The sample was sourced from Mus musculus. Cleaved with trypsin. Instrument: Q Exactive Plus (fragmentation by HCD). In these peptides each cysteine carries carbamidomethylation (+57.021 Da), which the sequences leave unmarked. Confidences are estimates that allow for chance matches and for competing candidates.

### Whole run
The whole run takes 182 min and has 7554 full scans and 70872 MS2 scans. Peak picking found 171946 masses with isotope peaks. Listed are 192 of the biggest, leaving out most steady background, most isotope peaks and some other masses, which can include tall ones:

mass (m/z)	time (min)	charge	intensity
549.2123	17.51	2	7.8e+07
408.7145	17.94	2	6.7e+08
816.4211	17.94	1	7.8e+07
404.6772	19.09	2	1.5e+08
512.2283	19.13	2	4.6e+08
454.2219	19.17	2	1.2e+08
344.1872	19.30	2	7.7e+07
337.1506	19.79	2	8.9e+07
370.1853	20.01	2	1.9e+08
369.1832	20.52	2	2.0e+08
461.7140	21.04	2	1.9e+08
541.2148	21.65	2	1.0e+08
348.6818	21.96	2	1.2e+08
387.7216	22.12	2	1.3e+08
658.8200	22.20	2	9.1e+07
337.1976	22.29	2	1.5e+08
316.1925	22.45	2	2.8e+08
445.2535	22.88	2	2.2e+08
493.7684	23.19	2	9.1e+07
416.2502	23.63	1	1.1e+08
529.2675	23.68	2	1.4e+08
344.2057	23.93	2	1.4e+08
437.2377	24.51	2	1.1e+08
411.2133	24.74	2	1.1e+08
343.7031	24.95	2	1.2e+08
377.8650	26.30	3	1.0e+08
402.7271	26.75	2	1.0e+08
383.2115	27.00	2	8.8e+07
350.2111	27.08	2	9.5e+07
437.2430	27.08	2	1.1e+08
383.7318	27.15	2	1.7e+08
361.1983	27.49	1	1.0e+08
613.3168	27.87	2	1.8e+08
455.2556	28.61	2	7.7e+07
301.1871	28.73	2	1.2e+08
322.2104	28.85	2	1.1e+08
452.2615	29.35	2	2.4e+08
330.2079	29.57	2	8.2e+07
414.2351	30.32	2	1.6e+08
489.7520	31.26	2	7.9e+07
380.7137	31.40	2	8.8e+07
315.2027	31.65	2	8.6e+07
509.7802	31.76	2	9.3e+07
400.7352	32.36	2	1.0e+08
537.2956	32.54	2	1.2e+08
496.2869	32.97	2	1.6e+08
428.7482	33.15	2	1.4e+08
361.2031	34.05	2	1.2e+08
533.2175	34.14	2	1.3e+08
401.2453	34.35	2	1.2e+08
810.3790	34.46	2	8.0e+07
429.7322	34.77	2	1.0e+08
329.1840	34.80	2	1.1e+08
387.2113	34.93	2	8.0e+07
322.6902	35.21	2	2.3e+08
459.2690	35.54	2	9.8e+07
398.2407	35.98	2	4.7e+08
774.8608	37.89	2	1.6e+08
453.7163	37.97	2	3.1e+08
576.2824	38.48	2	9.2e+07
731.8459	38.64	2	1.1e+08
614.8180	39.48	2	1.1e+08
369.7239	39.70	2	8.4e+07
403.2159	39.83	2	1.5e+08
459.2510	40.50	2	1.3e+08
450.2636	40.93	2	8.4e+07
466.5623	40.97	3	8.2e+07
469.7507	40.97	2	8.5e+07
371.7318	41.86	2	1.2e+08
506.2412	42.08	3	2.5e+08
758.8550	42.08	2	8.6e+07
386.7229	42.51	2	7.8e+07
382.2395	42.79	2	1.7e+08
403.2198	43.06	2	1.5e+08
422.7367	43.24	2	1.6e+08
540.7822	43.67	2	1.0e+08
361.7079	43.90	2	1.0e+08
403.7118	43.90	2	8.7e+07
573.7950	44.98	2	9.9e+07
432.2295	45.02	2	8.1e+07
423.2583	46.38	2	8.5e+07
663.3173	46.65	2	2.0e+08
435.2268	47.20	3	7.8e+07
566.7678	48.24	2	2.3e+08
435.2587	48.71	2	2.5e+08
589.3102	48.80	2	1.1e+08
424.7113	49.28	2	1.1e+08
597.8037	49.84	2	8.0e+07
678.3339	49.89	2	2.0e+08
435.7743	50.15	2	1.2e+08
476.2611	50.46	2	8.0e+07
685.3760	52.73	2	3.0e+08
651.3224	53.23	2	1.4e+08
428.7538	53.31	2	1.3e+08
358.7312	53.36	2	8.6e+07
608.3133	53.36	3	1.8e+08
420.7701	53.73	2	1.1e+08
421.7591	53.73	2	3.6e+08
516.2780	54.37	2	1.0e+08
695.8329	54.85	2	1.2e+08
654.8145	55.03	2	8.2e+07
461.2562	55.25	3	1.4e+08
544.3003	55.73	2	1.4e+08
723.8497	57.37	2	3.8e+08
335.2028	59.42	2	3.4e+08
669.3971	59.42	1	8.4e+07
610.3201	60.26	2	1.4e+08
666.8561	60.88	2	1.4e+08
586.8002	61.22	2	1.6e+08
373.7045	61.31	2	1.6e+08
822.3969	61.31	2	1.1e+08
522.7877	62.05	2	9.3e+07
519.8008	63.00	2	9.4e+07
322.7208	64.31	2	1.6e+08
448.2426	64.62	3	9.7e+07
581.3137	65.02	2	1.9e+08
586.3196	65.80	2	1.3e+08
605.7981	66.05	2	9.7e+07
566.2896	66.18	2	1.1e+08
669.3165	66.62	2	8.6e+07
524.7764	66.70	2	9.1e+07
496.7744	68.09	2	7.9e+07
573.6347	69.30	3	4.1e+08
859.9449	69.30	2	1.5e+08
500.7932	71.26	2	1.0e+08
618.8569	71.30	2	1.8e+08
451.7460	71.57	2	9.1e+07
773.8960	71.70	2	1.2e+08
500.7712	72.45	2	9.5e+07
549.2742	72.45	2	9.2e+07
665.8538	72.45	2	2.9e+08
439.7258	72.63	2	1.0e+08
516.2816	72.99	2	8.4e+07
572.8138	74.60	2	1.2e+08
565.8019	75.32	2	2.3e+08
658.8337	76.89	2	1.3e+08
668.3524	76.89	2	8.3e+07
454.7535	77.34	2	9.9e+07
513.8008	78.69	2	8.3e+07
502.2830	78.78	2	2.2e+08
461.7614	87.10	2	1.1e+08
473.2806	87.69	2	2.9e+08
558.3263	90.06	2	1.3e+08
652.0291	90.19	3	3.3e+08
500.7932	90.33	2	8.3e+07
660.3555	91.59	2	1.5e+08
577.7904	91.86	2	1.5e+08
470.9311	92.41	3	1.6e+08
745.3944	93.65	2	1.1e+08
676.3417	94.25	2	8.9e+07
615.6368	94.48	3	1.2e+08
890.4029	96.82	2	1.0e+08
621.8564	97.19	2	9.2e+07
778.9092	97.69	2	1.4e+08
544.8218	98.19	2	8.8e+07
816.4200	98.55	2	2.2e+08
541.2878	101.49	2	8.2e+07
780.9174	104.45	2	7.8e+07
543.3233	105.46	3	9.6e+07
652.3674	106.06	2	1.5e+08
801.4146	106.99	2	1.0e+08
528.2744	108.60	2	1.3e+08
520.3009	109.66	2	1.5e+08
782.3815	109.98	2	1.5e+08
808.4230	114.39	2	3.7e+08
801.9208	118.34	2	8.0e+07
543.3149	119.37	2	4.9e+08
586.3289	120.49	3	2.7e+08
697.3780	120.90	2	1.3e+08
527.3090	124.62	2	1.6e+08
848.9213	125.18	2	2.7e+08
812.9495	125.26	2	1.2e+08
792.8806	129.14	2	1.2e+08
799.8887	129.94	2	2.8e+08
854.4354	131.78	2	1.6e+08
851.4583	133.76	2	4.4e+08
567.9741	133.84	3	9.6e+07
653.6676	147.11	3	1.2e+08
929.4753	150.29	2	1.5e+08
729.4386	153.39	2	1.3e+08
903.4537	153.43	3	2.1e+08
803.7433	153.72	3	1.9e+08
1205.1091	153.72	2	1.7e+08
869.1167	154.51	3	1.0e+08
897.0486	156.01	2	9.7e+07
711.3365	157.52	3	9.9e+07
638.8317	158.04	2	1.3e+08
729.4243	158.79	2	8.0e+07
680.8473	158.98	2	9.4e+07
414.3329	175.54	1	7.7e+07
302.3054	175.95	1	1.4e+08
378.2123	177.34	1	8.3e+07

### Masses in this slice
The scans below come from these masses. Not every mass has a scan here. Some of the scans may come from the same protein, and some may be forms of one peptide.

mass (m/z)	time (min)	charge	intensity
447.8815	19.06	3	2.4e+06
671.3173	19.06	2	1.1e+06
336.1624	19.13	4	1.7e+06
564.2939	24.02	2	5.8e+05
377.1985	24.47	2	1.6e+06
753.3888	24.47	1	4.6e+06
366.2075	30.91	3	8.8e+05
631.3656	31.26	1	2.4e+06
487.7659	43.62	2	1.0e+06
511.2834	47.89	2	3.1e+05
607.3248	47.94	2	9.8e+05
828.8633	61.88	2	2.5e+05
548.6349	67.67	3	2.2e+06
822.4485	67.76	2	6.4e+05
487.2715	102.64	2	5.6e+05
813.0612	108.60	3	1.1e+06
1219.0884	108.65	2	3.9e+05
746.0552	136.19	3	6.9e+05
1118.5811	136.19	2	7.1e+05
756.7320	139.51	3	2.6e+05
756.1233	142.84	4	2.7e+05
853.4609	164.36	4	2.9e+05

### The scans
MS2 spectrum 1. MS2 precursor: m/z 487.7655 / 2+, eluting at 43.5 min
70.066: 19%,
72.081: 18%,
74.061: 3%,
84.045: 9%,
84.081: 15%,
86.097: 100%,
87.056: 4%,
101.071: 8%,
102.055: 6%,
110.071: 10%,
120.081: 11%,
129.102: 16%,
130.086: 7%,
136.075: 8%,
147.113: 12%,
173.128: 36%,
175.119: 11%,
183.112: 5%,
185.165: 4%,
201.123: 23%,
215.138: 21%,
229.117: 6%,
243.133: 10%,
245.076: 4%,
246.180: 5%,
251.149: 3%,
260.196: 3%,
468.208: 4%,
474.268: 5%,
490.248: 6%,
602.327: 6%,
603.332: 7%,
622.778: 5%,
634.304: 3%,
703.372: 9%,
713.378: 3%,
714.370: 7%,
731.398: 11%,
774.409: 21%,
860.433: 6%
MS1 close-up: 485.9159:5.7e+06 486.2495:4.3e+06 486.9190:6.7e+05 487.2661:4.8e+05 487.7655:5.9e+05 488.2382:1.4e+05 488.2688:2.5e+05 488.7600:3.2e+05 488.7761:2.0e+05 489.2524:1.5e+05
Matched peaks: Imm-T = 74.06, Imm-E-H2O = 84.05, Imm-L/I = 86.10, Imm-Q = 101.07, Imm-E = 102.06, a2 = 173.13, y1 = 175.12, b2-H2O = 183.11, b2 = 201.12, internal EL-CO = 215.14, internal EL = 243.13, y4 = 474.27, y5 = 602.33, y6 = 703.37, y7 = 774.41
Call: SLATQELGR
Confidence: 90%
Could also be: IEQLDEVK as its M+1 isotope (confidence 5%)
The evidence is split between these peptides.

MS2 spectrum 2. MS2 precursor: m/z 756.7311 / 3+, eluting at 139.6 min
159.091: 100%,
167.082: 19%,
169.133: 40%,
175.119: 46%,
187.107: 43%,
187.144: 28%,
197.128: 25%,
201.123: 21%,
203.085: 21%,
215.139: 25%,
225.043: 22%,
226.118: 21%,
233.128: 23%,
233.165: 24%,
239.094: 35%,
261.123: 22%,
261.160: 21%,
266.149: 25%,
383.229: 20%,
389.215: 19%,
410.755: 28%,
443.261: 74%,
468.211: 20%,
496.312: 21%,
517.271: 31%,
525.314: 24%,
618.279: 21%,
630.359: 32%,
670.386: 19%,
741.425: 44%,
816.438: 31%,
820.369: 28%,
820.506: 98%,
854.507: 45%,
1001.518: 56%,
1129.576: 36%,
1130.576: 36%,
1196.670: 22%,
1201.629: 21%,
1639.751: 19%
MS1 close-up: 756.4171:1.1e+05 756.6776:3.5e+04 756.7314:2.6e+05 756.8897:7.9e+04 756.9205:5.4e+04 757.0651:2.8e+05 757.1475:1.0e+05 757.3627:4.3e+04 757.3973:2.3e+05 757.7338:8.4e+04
Matched peaks: Imm-W = 159.09, y1 = 175.12, internal PSVV = 383.23, y3 = 389.22, b5-H2O = 468.21, internal PSVVL = 496.31, y4 = 517.27, y5 = 630.36, y6 = 816.44, y8 = 1001.52, y9 = 1129.58, y9 iso1 = 1130.58
Call: SDPSVVLLQQAQGQWLQVDR as its M+1 isotope
Confidence: 90%

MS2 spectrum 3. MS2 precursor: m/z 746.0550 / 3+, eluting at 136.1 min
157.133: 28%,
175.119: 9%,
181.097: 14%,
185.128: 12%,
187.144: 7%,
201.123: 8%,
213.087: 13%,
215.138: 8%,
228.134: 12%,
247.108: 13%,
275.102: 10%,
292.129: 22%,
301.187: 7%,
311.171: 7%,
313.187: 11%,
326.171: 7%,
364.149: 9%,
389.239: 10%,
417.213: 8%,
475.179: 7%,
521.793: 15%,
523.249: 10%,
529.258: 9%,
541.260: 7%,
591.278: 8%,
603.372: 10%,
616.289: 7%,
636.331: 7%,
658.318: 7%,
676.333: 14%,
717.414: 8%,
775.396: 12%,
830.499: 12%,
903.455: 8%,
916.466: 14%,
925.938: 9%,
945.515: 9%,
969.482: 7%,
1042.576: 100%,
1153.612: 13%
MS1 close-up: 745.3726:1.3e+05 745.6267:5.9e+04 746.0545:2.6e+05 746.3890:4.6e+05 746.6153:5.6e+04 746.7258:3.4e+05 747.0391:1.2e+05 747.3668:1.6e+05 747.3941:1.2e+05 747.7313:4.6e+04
Matched peaks: a2 = 157.13, b2 = 185.13, internal TI-CO = 187.14, internal PD = 213.09, internal TI = 215.14, internal VQ = 228.13, internal QY = 292.13, b3 = 313.19, internal PDL = 326.17, internal TDF = 364.15, y3 = 389.24, y9++ = 521.79, b5 = 529.26, internal PDLNT = 541.26, y5 = 603.37, b6-H2O = 658.32, b6 = 676.33, y6 = 717.41, b7 = 775.40, y7 = 830.50, b8 = 903.46, y8 = 945.52, y9 = 1042.58, y10-NH3 = 1153.61
Call: AIQTDFVQYQPDLNTILEK
Confidence: 99%

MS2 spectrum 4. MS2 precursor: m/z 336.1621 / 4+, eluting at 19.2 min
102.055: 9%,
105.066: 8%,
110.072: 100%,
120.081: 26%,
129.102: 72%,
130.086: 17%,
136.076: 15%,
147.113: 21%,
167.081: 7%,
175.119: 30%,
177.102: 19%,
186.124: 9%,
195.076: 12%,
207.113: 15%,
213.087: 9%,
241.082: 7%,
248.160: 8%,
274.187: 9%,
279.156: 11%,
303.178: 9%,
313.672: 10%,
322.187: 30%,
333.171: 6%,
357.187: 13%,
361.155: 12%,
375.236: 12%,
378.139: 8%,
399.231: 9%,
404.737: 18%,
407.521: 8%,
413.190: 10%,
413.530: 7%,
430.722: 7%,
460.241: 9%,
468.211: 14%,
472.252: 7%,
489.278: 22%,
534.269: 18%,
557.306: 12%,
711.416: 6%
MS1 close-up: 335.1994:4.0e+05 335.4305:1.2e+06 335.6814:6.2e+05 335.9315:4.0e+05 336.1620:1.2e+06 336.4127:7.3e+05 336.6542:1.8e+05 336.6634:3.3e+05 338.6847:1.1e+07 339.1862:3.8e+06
Matched peaks: Imm-E = 102.06, Imm-H = 110.07, Imm-F = 120.08, y1 = 175.12, y2 = 274.19, y5++ = 313.67, y8+++ = 333.17, y6++ = 357.19, y3 = 375.24, y7++ = 430.72, y4-NH3 = 472.25, y4 = 489.28
Call: SQEHFSHNTVR
Confidence: 99%

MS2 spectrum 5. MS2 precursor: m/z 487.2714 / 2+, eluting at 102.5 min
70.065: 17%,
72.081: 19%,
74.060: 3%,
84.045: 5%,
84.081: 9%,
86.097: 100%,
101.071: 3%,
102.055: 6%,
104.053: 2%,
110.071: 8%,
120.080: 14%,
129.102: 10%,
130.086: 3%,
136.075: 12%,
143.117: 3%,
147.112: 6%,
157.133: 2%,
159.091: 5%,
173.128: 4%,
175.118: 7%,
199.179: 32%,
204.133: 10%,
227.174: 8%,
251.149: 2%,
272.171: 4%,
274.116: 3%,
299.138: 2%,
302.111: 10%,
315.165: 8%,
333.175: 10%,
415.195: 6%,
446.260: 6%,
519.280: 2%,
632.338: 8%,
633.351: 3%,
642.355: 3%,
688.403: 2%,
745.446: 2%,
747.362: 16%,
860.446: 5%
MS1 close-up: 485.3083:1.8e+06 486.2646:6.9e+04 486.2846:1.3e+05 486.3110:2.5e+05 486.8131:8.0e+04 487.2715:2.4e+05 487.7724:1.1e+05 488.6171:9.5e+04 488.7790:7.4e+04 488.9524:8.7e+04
Matched peaks: Imm-E-H2O = 84.05, Imm-K-NH3 = 84.08, Imm-L/I = 86.10, Imm-E = 102.06, y1-H2O = 129.10, y1-NH3 = 130.09, y1 = 147.11, Imm-W = 159.09, a2 = 199.18, y2 = 204.13, b2 = 227.17, internal DW-CO = 274.12, internal DW = 302.11, y3-H2O = 315.17, y3 = 333.18, internal LDW = 415.20, y4 = 446.26, y5 = 632.34, y6 = 747.36, y7 = 860.45
Call: LLDWIEGK
Confidence: 99%

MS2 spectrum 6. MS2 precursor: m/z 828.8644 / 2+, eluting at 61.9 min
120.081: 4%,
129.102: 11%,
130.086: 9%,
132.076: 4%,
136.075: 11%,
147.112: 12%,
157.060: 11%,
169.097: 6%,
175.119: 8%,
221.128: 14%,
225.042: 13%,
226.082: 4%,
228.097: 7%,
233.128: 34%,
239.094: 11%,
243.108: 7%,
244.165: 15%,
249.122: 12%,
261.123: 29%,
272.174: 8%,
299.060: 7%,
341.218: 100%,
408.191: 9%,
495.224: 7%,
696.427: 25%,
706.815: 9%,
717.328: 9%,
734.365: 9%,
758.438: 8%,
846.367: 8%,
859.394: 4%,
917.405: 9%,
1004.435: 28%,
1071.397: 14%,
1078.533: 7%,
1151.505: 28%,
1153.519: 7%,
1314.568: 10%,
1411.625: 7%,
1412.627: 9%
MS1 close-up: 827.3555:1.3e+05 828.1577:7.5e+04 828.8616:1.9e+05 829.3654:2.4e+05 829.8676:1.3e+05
Matched peaks: Imm-F = 120.08, y1-H2O = 129.10, y1-NH3 = 130.09, Imm-Y = 136.08, y1 = 147.11, b2-H2O = 157.06, internal AP = 169.10, b3-H2O = 228.10, internal PY-CO = 233.13, y2 = 244.17, internal PY = 261.12, y3 = 341.22, internal PYF = 408.19, internal PYFS = 495.22, y6 = 717.33, y7 = 846.37, y8 = 917.41, y9 = 1004.44, y10 = 1151.51, y11 = 1314.57, y12 = 1411.63, y12 iso1 = 1412.63
Call: SSAPYFSAECTDPPK
Confidence: 99%

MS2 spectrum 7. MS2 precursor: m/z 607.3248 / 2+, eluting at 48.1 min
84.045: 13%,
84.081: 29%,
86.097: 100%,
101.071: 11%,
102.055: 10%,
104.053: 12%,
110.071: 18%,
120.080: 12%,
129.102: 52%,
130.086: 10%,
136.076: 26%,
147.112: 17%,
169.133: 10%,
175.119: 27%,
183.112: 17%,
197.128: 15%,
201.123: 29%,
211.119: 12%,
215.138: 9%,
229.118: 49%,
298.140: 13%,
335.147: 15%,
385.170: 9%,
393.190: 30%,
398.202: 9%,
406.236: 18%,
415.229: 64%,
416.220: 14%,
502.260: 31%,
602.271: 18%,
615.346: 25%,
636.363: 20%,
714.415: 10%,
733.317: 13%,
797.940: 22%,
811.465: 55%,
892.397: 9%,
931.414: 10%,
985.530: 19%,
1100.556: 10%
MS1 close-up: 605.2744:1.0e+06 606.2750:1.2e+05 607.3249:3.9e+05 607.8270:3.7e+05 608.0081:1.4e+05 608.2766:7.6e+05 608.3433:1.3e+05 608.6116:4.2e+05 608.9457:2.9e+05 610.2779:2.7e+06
Matched peaks: Imm-K-NH3 = 84.08, Imm-L/I = 86.10, y1-H2O = 129.10, y1-NH3 = 130.09, y1 = 147.11, internal PV-CO = 169.13, internal PV = 197.13, a2 = 201.12, b2 = 229.12, b3-H2O = 298.14, b4-H2O = 385.17, y4-NH3 = 398.20, y8++ = 406.24, y4 = 415.23, y5 = 502.26, y6 = 615.35, y7 = 714.42, y8 = 811.47, y10 = 985.53, y11 = 1100.56
Call: LDSSPVLSPGNK
Confidence: 99%

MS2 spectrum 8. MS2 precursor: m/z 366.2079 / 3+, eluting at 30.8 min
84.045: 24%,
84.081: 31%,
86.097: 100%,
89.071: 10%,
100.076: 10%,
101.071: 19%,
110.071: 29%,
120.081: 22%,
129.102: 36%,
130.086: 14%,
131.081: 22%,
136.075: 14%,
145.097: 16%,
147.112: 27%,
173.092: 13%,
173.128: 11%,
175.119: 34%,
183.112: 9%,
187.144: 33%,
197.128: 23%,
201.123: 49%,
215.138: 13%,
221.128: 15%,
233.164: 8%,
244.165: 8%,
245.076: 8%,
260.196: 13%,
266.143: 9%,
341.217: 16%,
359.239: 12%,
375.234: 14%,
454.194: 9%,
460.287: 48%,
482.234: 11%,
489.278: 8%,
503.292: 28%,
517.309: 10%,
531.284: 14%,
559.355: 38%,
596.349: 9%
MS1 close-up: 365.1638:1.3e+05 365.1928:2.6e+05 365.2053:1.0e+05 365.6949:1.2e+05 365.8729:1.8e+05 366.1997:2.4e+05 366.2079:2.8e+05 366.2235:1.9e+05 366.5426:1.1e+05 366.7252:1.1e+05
Matched peaks: Imm-E-H2O = 84.05, Imm-K-NH3 = 84.08, Imm-L/I = 86.10, y1-H2O = 129.10, y1-NH3 = 130.09, y1 = 147.11, a2 = 187.14, b2-H2O = 197.13, b2 = 215.14, y2 = 244.17, y3 = 341.22, y9-NH3++ = 489.28
Call: TLDEAPKPPK as its M+1 isotope
Confidence: 60%

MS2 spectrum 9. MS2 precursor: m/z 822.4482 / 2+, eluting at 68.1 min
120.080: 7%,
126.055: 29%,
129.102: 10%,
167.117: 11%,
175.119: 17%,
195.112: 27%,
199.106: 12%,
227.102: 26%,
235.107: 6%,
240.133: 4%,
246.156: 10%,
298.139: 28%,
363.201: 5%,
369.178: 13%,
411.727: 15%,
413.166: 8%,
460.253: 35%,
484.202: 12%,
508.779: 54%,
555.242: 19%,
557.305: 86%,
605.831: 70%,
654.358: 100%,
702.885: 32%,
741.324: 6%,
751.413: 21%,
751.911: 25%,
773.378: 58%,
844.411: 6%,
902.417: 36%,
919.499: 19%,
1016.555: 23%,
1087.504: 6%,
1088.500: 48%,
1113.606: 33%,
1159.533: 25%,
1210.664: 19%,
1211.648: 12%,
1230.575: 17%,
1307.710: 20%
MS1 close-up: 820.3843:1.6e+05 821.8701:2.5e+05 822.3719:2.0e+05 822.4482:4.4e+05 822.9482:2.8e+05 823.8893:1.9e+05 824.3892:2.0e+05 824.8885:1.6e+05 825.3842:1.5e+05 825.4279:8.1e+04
Matched peaks: internal PP-CO = 167.12, y1 = 175.12, internal PP = 195.11, b3 = 240.13, internal APPP = 363.20, y8++ = 411.73, y9++ = 460.25, y10++ = 508.78, y11++ = 557.31, y12++ = 605.83, y13++ = 654.36, y14++ = 702.89, y15++ = 751.41, y15++ iso1 = 751.91, b10 = 919.50, b11 = 1016.56, b12 = 1113.61, y12 = 1210.66, y13 = 1307.71
Call: AAPPPPPPPPPPLGADR
Confidence: 99%

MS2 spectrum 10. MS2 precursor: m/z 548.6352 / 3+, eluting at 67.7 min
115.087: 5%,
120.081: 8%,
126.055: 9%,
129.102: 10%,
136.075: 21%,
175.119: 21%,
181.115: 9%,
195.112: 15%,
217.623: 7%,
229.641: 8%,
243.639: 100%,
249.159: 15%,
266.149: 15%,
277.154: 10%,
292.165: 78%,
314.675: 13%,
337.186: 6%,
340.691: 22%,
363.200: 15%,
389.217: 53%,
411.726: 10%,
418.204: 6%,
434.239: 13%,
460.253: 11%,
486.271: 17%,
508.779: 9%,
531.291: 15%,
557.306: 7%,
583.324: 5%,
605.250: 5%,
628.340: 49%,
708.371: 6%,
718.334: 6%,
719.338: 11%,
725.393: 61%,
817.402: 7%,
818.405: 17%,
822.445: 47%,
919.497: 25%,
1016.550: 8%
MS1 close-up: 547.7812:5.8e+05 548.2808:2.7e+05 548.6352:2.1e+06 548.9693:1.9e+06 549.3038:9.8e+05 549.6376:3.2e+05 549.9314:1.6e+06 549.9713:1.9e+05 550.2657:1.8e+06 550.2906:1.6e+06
The same neutral mass as scan 9, in a different charge state and at about the same time. Shared peaks include scan 9's b10, b11, y1, y8++, y9++, y10++ and y11++.
Matched peaks: a2 = 115.09, y1 = 175.12, internal PP = 195.11, y5++ = 266.15, internal PPP = 292.17, y6++ = 314.68, b4 = 337.19, y7++ = 363.20, internal PPPP = 389.22, y8++ = 411.73, y4 = 418.20, b5 = 434.24, y9++ = 460.25, internal PPPPP = 486.27, y10++ = 508.78, b6 = 531.29, y11++ = 557.31, internal PPPPPP = 583.32, b7 = 628.34, y7-NH3 = 708.37, b8 = 725.39, b9 = 822.45, b10 = 919.50, b11 = 1016.55
Call: AAPPPPPPPPPPLGADR
Confidence: 99%

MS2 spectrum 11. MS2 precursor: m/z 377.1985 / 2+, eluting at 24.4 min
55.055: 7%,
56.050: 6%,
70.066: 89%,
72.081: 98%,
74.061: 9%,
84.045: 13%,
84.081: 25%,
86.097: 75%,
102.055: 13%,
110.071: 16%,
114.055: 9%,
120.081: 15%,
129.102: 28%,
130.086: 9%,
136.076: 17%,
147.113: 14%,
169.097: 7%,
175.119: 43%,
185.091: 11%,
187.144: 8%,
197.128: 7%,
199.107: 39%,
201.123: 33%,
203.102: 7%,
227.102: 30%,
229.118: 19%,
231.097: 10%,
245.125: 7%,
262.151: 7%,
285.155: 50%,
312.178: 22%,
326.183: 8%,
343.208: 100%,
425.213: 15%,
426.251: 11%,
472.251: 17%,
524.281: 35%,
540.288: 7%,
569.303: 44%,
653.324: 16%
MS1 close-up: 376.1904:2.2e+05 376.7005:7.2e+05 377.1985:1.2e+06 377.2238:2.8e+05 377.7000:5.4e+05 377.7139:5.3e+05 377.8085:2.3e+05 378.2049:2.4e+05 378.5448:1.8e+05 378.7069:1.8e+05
Matched peaks: Imm-P = 70.07, Imm-E-H2O = 84.05, Imm-E = 102.06, b1 = 114.06, y1 = 175.12, b2 = 185.09, y5++ = 285.16, y3-NH3 = 326.18, y3 = 343.21, y4 = 472.25, y5 = 569.30
Call: [Acetyl]-AAPEPAR
Confidence: 99%

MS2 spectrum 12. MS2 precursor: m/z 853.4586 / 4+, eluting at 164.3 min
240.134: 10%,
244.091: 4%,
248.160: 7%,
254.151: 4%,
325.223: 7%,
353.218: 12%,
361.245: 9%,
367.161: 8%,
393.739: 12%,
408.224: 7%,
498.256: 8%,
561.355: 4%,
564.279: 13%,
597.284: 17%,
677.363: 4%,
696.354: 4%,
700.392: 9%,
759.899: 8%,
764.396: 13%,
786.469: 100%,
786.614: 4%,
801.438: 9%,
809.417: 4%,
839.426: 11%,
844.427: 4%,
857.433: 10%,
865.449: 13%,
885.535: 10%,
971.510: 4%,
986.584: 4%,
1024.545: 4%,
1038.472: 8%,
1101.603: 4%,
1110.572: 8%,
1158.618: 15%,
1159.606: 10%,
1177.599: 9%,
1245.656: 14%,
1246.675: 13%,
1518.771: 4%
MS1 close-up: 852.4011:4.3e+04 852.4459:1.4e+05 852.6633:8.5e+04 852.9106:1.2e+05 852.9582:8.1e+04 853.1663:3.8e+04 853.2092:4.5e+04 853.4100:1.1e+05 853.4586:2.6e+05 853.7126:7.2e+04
Matched peaks: no ion series assigned
Call: no peptide assigned

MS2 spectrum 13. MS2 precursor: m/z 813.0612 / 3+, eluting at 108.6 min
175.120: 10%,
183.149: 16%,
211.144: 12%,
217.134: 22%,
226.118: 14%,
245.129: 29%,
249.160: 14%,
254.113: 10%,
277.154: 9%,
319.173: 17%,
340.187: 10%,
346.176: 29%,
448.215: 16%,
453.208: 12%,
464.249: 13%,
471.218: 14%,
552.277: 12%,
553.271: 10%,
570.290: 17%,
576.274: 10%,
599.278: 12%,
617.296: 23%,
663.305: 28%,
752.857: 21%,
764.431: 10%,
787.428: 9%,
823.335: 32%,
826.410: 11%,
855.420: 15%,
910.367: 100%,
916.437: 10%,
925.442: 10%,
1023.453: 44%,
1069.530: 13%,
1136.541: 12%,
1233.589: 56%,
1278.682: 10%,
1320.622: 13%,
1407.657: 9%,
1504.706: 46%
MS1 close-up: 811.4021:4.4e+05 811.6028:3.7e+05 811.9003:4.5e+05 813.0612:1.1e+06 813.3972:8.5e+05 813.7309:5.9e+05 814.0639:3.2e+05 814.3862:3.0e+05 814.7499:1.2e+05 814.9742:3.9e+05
Matched peaks: y1 = 175.12, internal PL-CO = 183.15, internal PL = 211.14, internal PF-CO = 217.13, b3-H2O = 226.12, internal PF = 245.13, y3 = 319.17, internal PFT = 346.18, y4 = 448.22, b6-H2O = 471.22, b7-H2O = 570.29, y5 = 576.27, y11++ = 617.30, y6 = 663.31, y14++ = 752.86, y7 = 823.34, y8 = 910.37, y17-H2O++ = 916.44, y17++ = 925.44, y9 = 1023.45, y10 = 1136.54, y11 = 1233.59, y12 = 1320.62, y13 = 1407.66, y14 = 1504.71
Call: GVSASSVPFTPSSPLLSCSQEGSR
Confidence: 99%

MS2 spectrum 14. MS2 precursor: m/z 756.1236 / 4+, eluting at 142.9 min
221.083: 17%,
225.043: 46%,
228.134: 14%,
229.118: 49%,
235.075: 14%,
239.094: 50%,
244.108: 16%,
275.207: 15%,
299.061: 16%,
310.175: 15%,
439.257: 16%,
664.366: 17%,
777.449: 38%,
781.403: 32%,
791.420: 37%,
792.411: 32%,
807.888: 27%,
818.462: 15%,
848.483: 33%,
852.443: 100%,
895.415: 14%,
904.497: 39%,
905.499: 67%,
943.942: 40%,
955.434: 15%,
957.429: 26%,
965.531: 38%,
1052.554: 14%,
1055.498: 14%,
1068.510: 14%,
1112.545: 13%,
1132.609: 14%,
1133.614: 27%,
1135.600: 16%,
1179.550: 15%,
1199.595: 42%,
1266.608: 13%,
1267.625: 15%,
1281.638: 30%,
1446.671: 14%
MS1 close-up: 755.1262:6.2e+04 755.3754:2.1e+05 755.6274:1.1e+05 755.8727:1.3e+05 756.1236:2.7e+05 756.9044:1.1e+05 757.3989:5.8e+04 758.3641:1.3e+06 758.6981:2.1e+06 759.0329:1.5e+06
Matched peaks: no ion series assigned
Call: no peptide assigned

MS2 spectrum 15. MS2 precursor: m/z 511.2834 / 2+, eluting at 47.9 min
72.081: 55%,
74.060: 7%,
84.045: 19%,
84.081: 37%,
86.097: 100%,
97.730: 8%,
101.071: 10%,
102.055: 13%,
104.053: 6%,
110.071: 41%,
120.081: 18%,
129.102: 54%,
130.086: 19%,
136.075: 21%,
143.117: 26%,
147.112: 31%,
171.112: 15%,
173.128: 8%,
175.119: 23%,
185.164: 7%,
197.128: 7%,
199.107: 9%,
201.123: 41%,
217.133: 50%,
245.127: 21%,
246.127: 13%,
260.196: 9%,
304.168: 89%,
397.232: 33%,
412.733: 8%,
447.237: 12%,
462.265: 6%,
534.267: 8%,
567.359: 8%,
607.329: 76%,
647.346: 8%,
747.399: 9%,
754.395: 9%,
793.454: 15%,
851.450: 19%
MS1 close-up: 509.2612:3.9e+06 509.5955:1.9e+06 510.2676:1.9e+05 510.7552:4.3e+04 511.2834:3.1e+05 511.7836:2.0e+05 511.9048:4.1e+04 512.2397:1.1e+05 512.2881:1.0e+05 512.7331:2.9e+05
Matched peaks: Imm-V = 72.08, Imm-T = 74.06, Imm-H = 110.07, Imm-F = 120.08, a2 = 143.12, b2 = 171.11, y1 = 175.12, y5++ = 304.17, y5 = 607.33, y6 = 754.40, y7 = 851.45
Call: AVPFPPTHR
Confidence: 95%

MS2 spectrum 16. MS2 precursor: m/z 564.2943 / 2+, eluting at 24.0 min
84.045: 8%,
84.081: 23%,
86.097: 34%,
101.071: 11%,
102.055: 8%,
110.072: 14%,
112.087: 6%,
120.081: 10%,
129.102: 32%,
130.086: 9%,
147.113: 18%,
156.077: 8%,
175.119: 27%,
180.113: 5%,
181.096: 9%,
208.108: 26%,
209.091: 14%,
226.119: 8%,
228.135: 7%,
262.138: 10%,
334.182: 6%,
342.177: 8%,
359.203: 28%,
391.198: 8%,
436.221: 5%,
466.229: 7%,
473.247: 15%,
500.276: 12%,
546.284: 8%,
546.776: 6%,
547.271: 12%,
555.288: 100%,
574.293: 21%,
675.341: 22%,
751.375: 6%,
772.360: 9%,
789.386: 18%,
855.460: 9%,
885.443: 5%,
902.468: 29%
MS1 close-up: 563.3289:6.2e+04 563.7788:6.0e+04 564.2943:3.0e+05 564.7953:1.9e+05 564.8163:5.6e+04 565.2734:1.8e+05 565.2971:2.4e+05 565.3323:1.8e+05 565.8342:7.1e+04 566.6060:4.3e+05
Matched peaks: Imm-Q-NH3 = 84.05, Imm-L/I = 86.10, a1 = 101.07, Imm-R-NH3 = 112.09, y1 = 175.12, b2-H2O = 208.11, b2-NH3 = 209.09, b2 = 226.12, internal LN = 228.14, y3-NH3 = 342.18, y3 = 359.20, b4-NH3 = 436.22, y4 = 473.25, precursor-H2O++ = 555.29, y5 = 574.29, y6 = 675.34, b7-H2O = 751.38, y7-NH3 = 772.36, y7 = 789.39, y8-NH3 = 885.44, y8 = 902.47
Call: QPLNTTNPSR
Confidence: 99%

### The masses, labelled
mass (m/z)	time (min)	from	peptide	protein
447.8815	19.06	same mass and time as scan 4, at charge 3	SQEHFSHNTVR	Ppp3cb
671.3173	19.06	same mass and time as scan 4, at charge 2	SQEHFSHNTVR	Ppp3cb
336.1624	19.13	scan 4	SQEHFSHNTVR	Ppp3cb
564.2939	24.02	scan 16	QPLNTTNPSR	Map1s
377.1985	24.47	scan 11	[Acetyl]-AAPEPAR	Ppp3cb
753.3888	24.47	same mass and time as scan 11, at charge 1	[Acetyl]-AAPEPAR	Ppp3cb
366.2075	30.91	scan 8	TLDEAPKPPK as its M+1 isotope (uncertain)	Mink1, if the peptide is right
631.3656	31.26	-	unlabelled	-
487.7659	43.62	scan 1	SLATQELGR	Plxnc1
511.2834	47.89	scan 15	AVPFPPTHR	Ppp3cb
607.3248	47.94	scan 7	LDSSPVLSPGNK	Mink1
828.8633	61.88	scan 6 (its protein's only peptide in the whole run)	SSAPYFSAECTDPPK	Tbck (rests on one peptide)
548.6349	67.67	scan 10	AAPPPPPPPPPPLGADR	Ppp3cb
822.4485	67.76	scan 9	AAPPPPPPPPPPLGADR	Ppp3cb
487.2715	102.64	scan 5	LLDWIEGK	Gak
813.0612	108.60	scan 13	GVSASSVPFTPSSPLLSCSQEGSR	Git1
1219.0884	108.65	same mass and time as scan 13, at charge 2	GVSASSVPFTPSSPLLSCSQEGSR	Git1
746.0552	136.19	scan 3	AIQTDFVQYQPDLNTILEK	Snph
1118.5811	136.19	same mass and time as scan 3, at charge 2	AIQTDFVQYQPDLNTILEK	Snph
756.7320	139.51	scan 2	SDPSVVLLQQAQGQWLQVDR as its M+1 isotope	Cpne7
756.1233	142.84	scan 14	unlabelled	-
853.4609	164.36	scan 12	unlabelled	-

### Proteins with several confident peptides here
- Scans 4, 9, 10, 11 and 15: 4 peptides of Serine/threonine-protein phosphatase 2B catalytic subunit beta isoform (Ppp3cb, P48453). These scans cover residues 2-25, 29-37 and 253-263 of its 525 residues.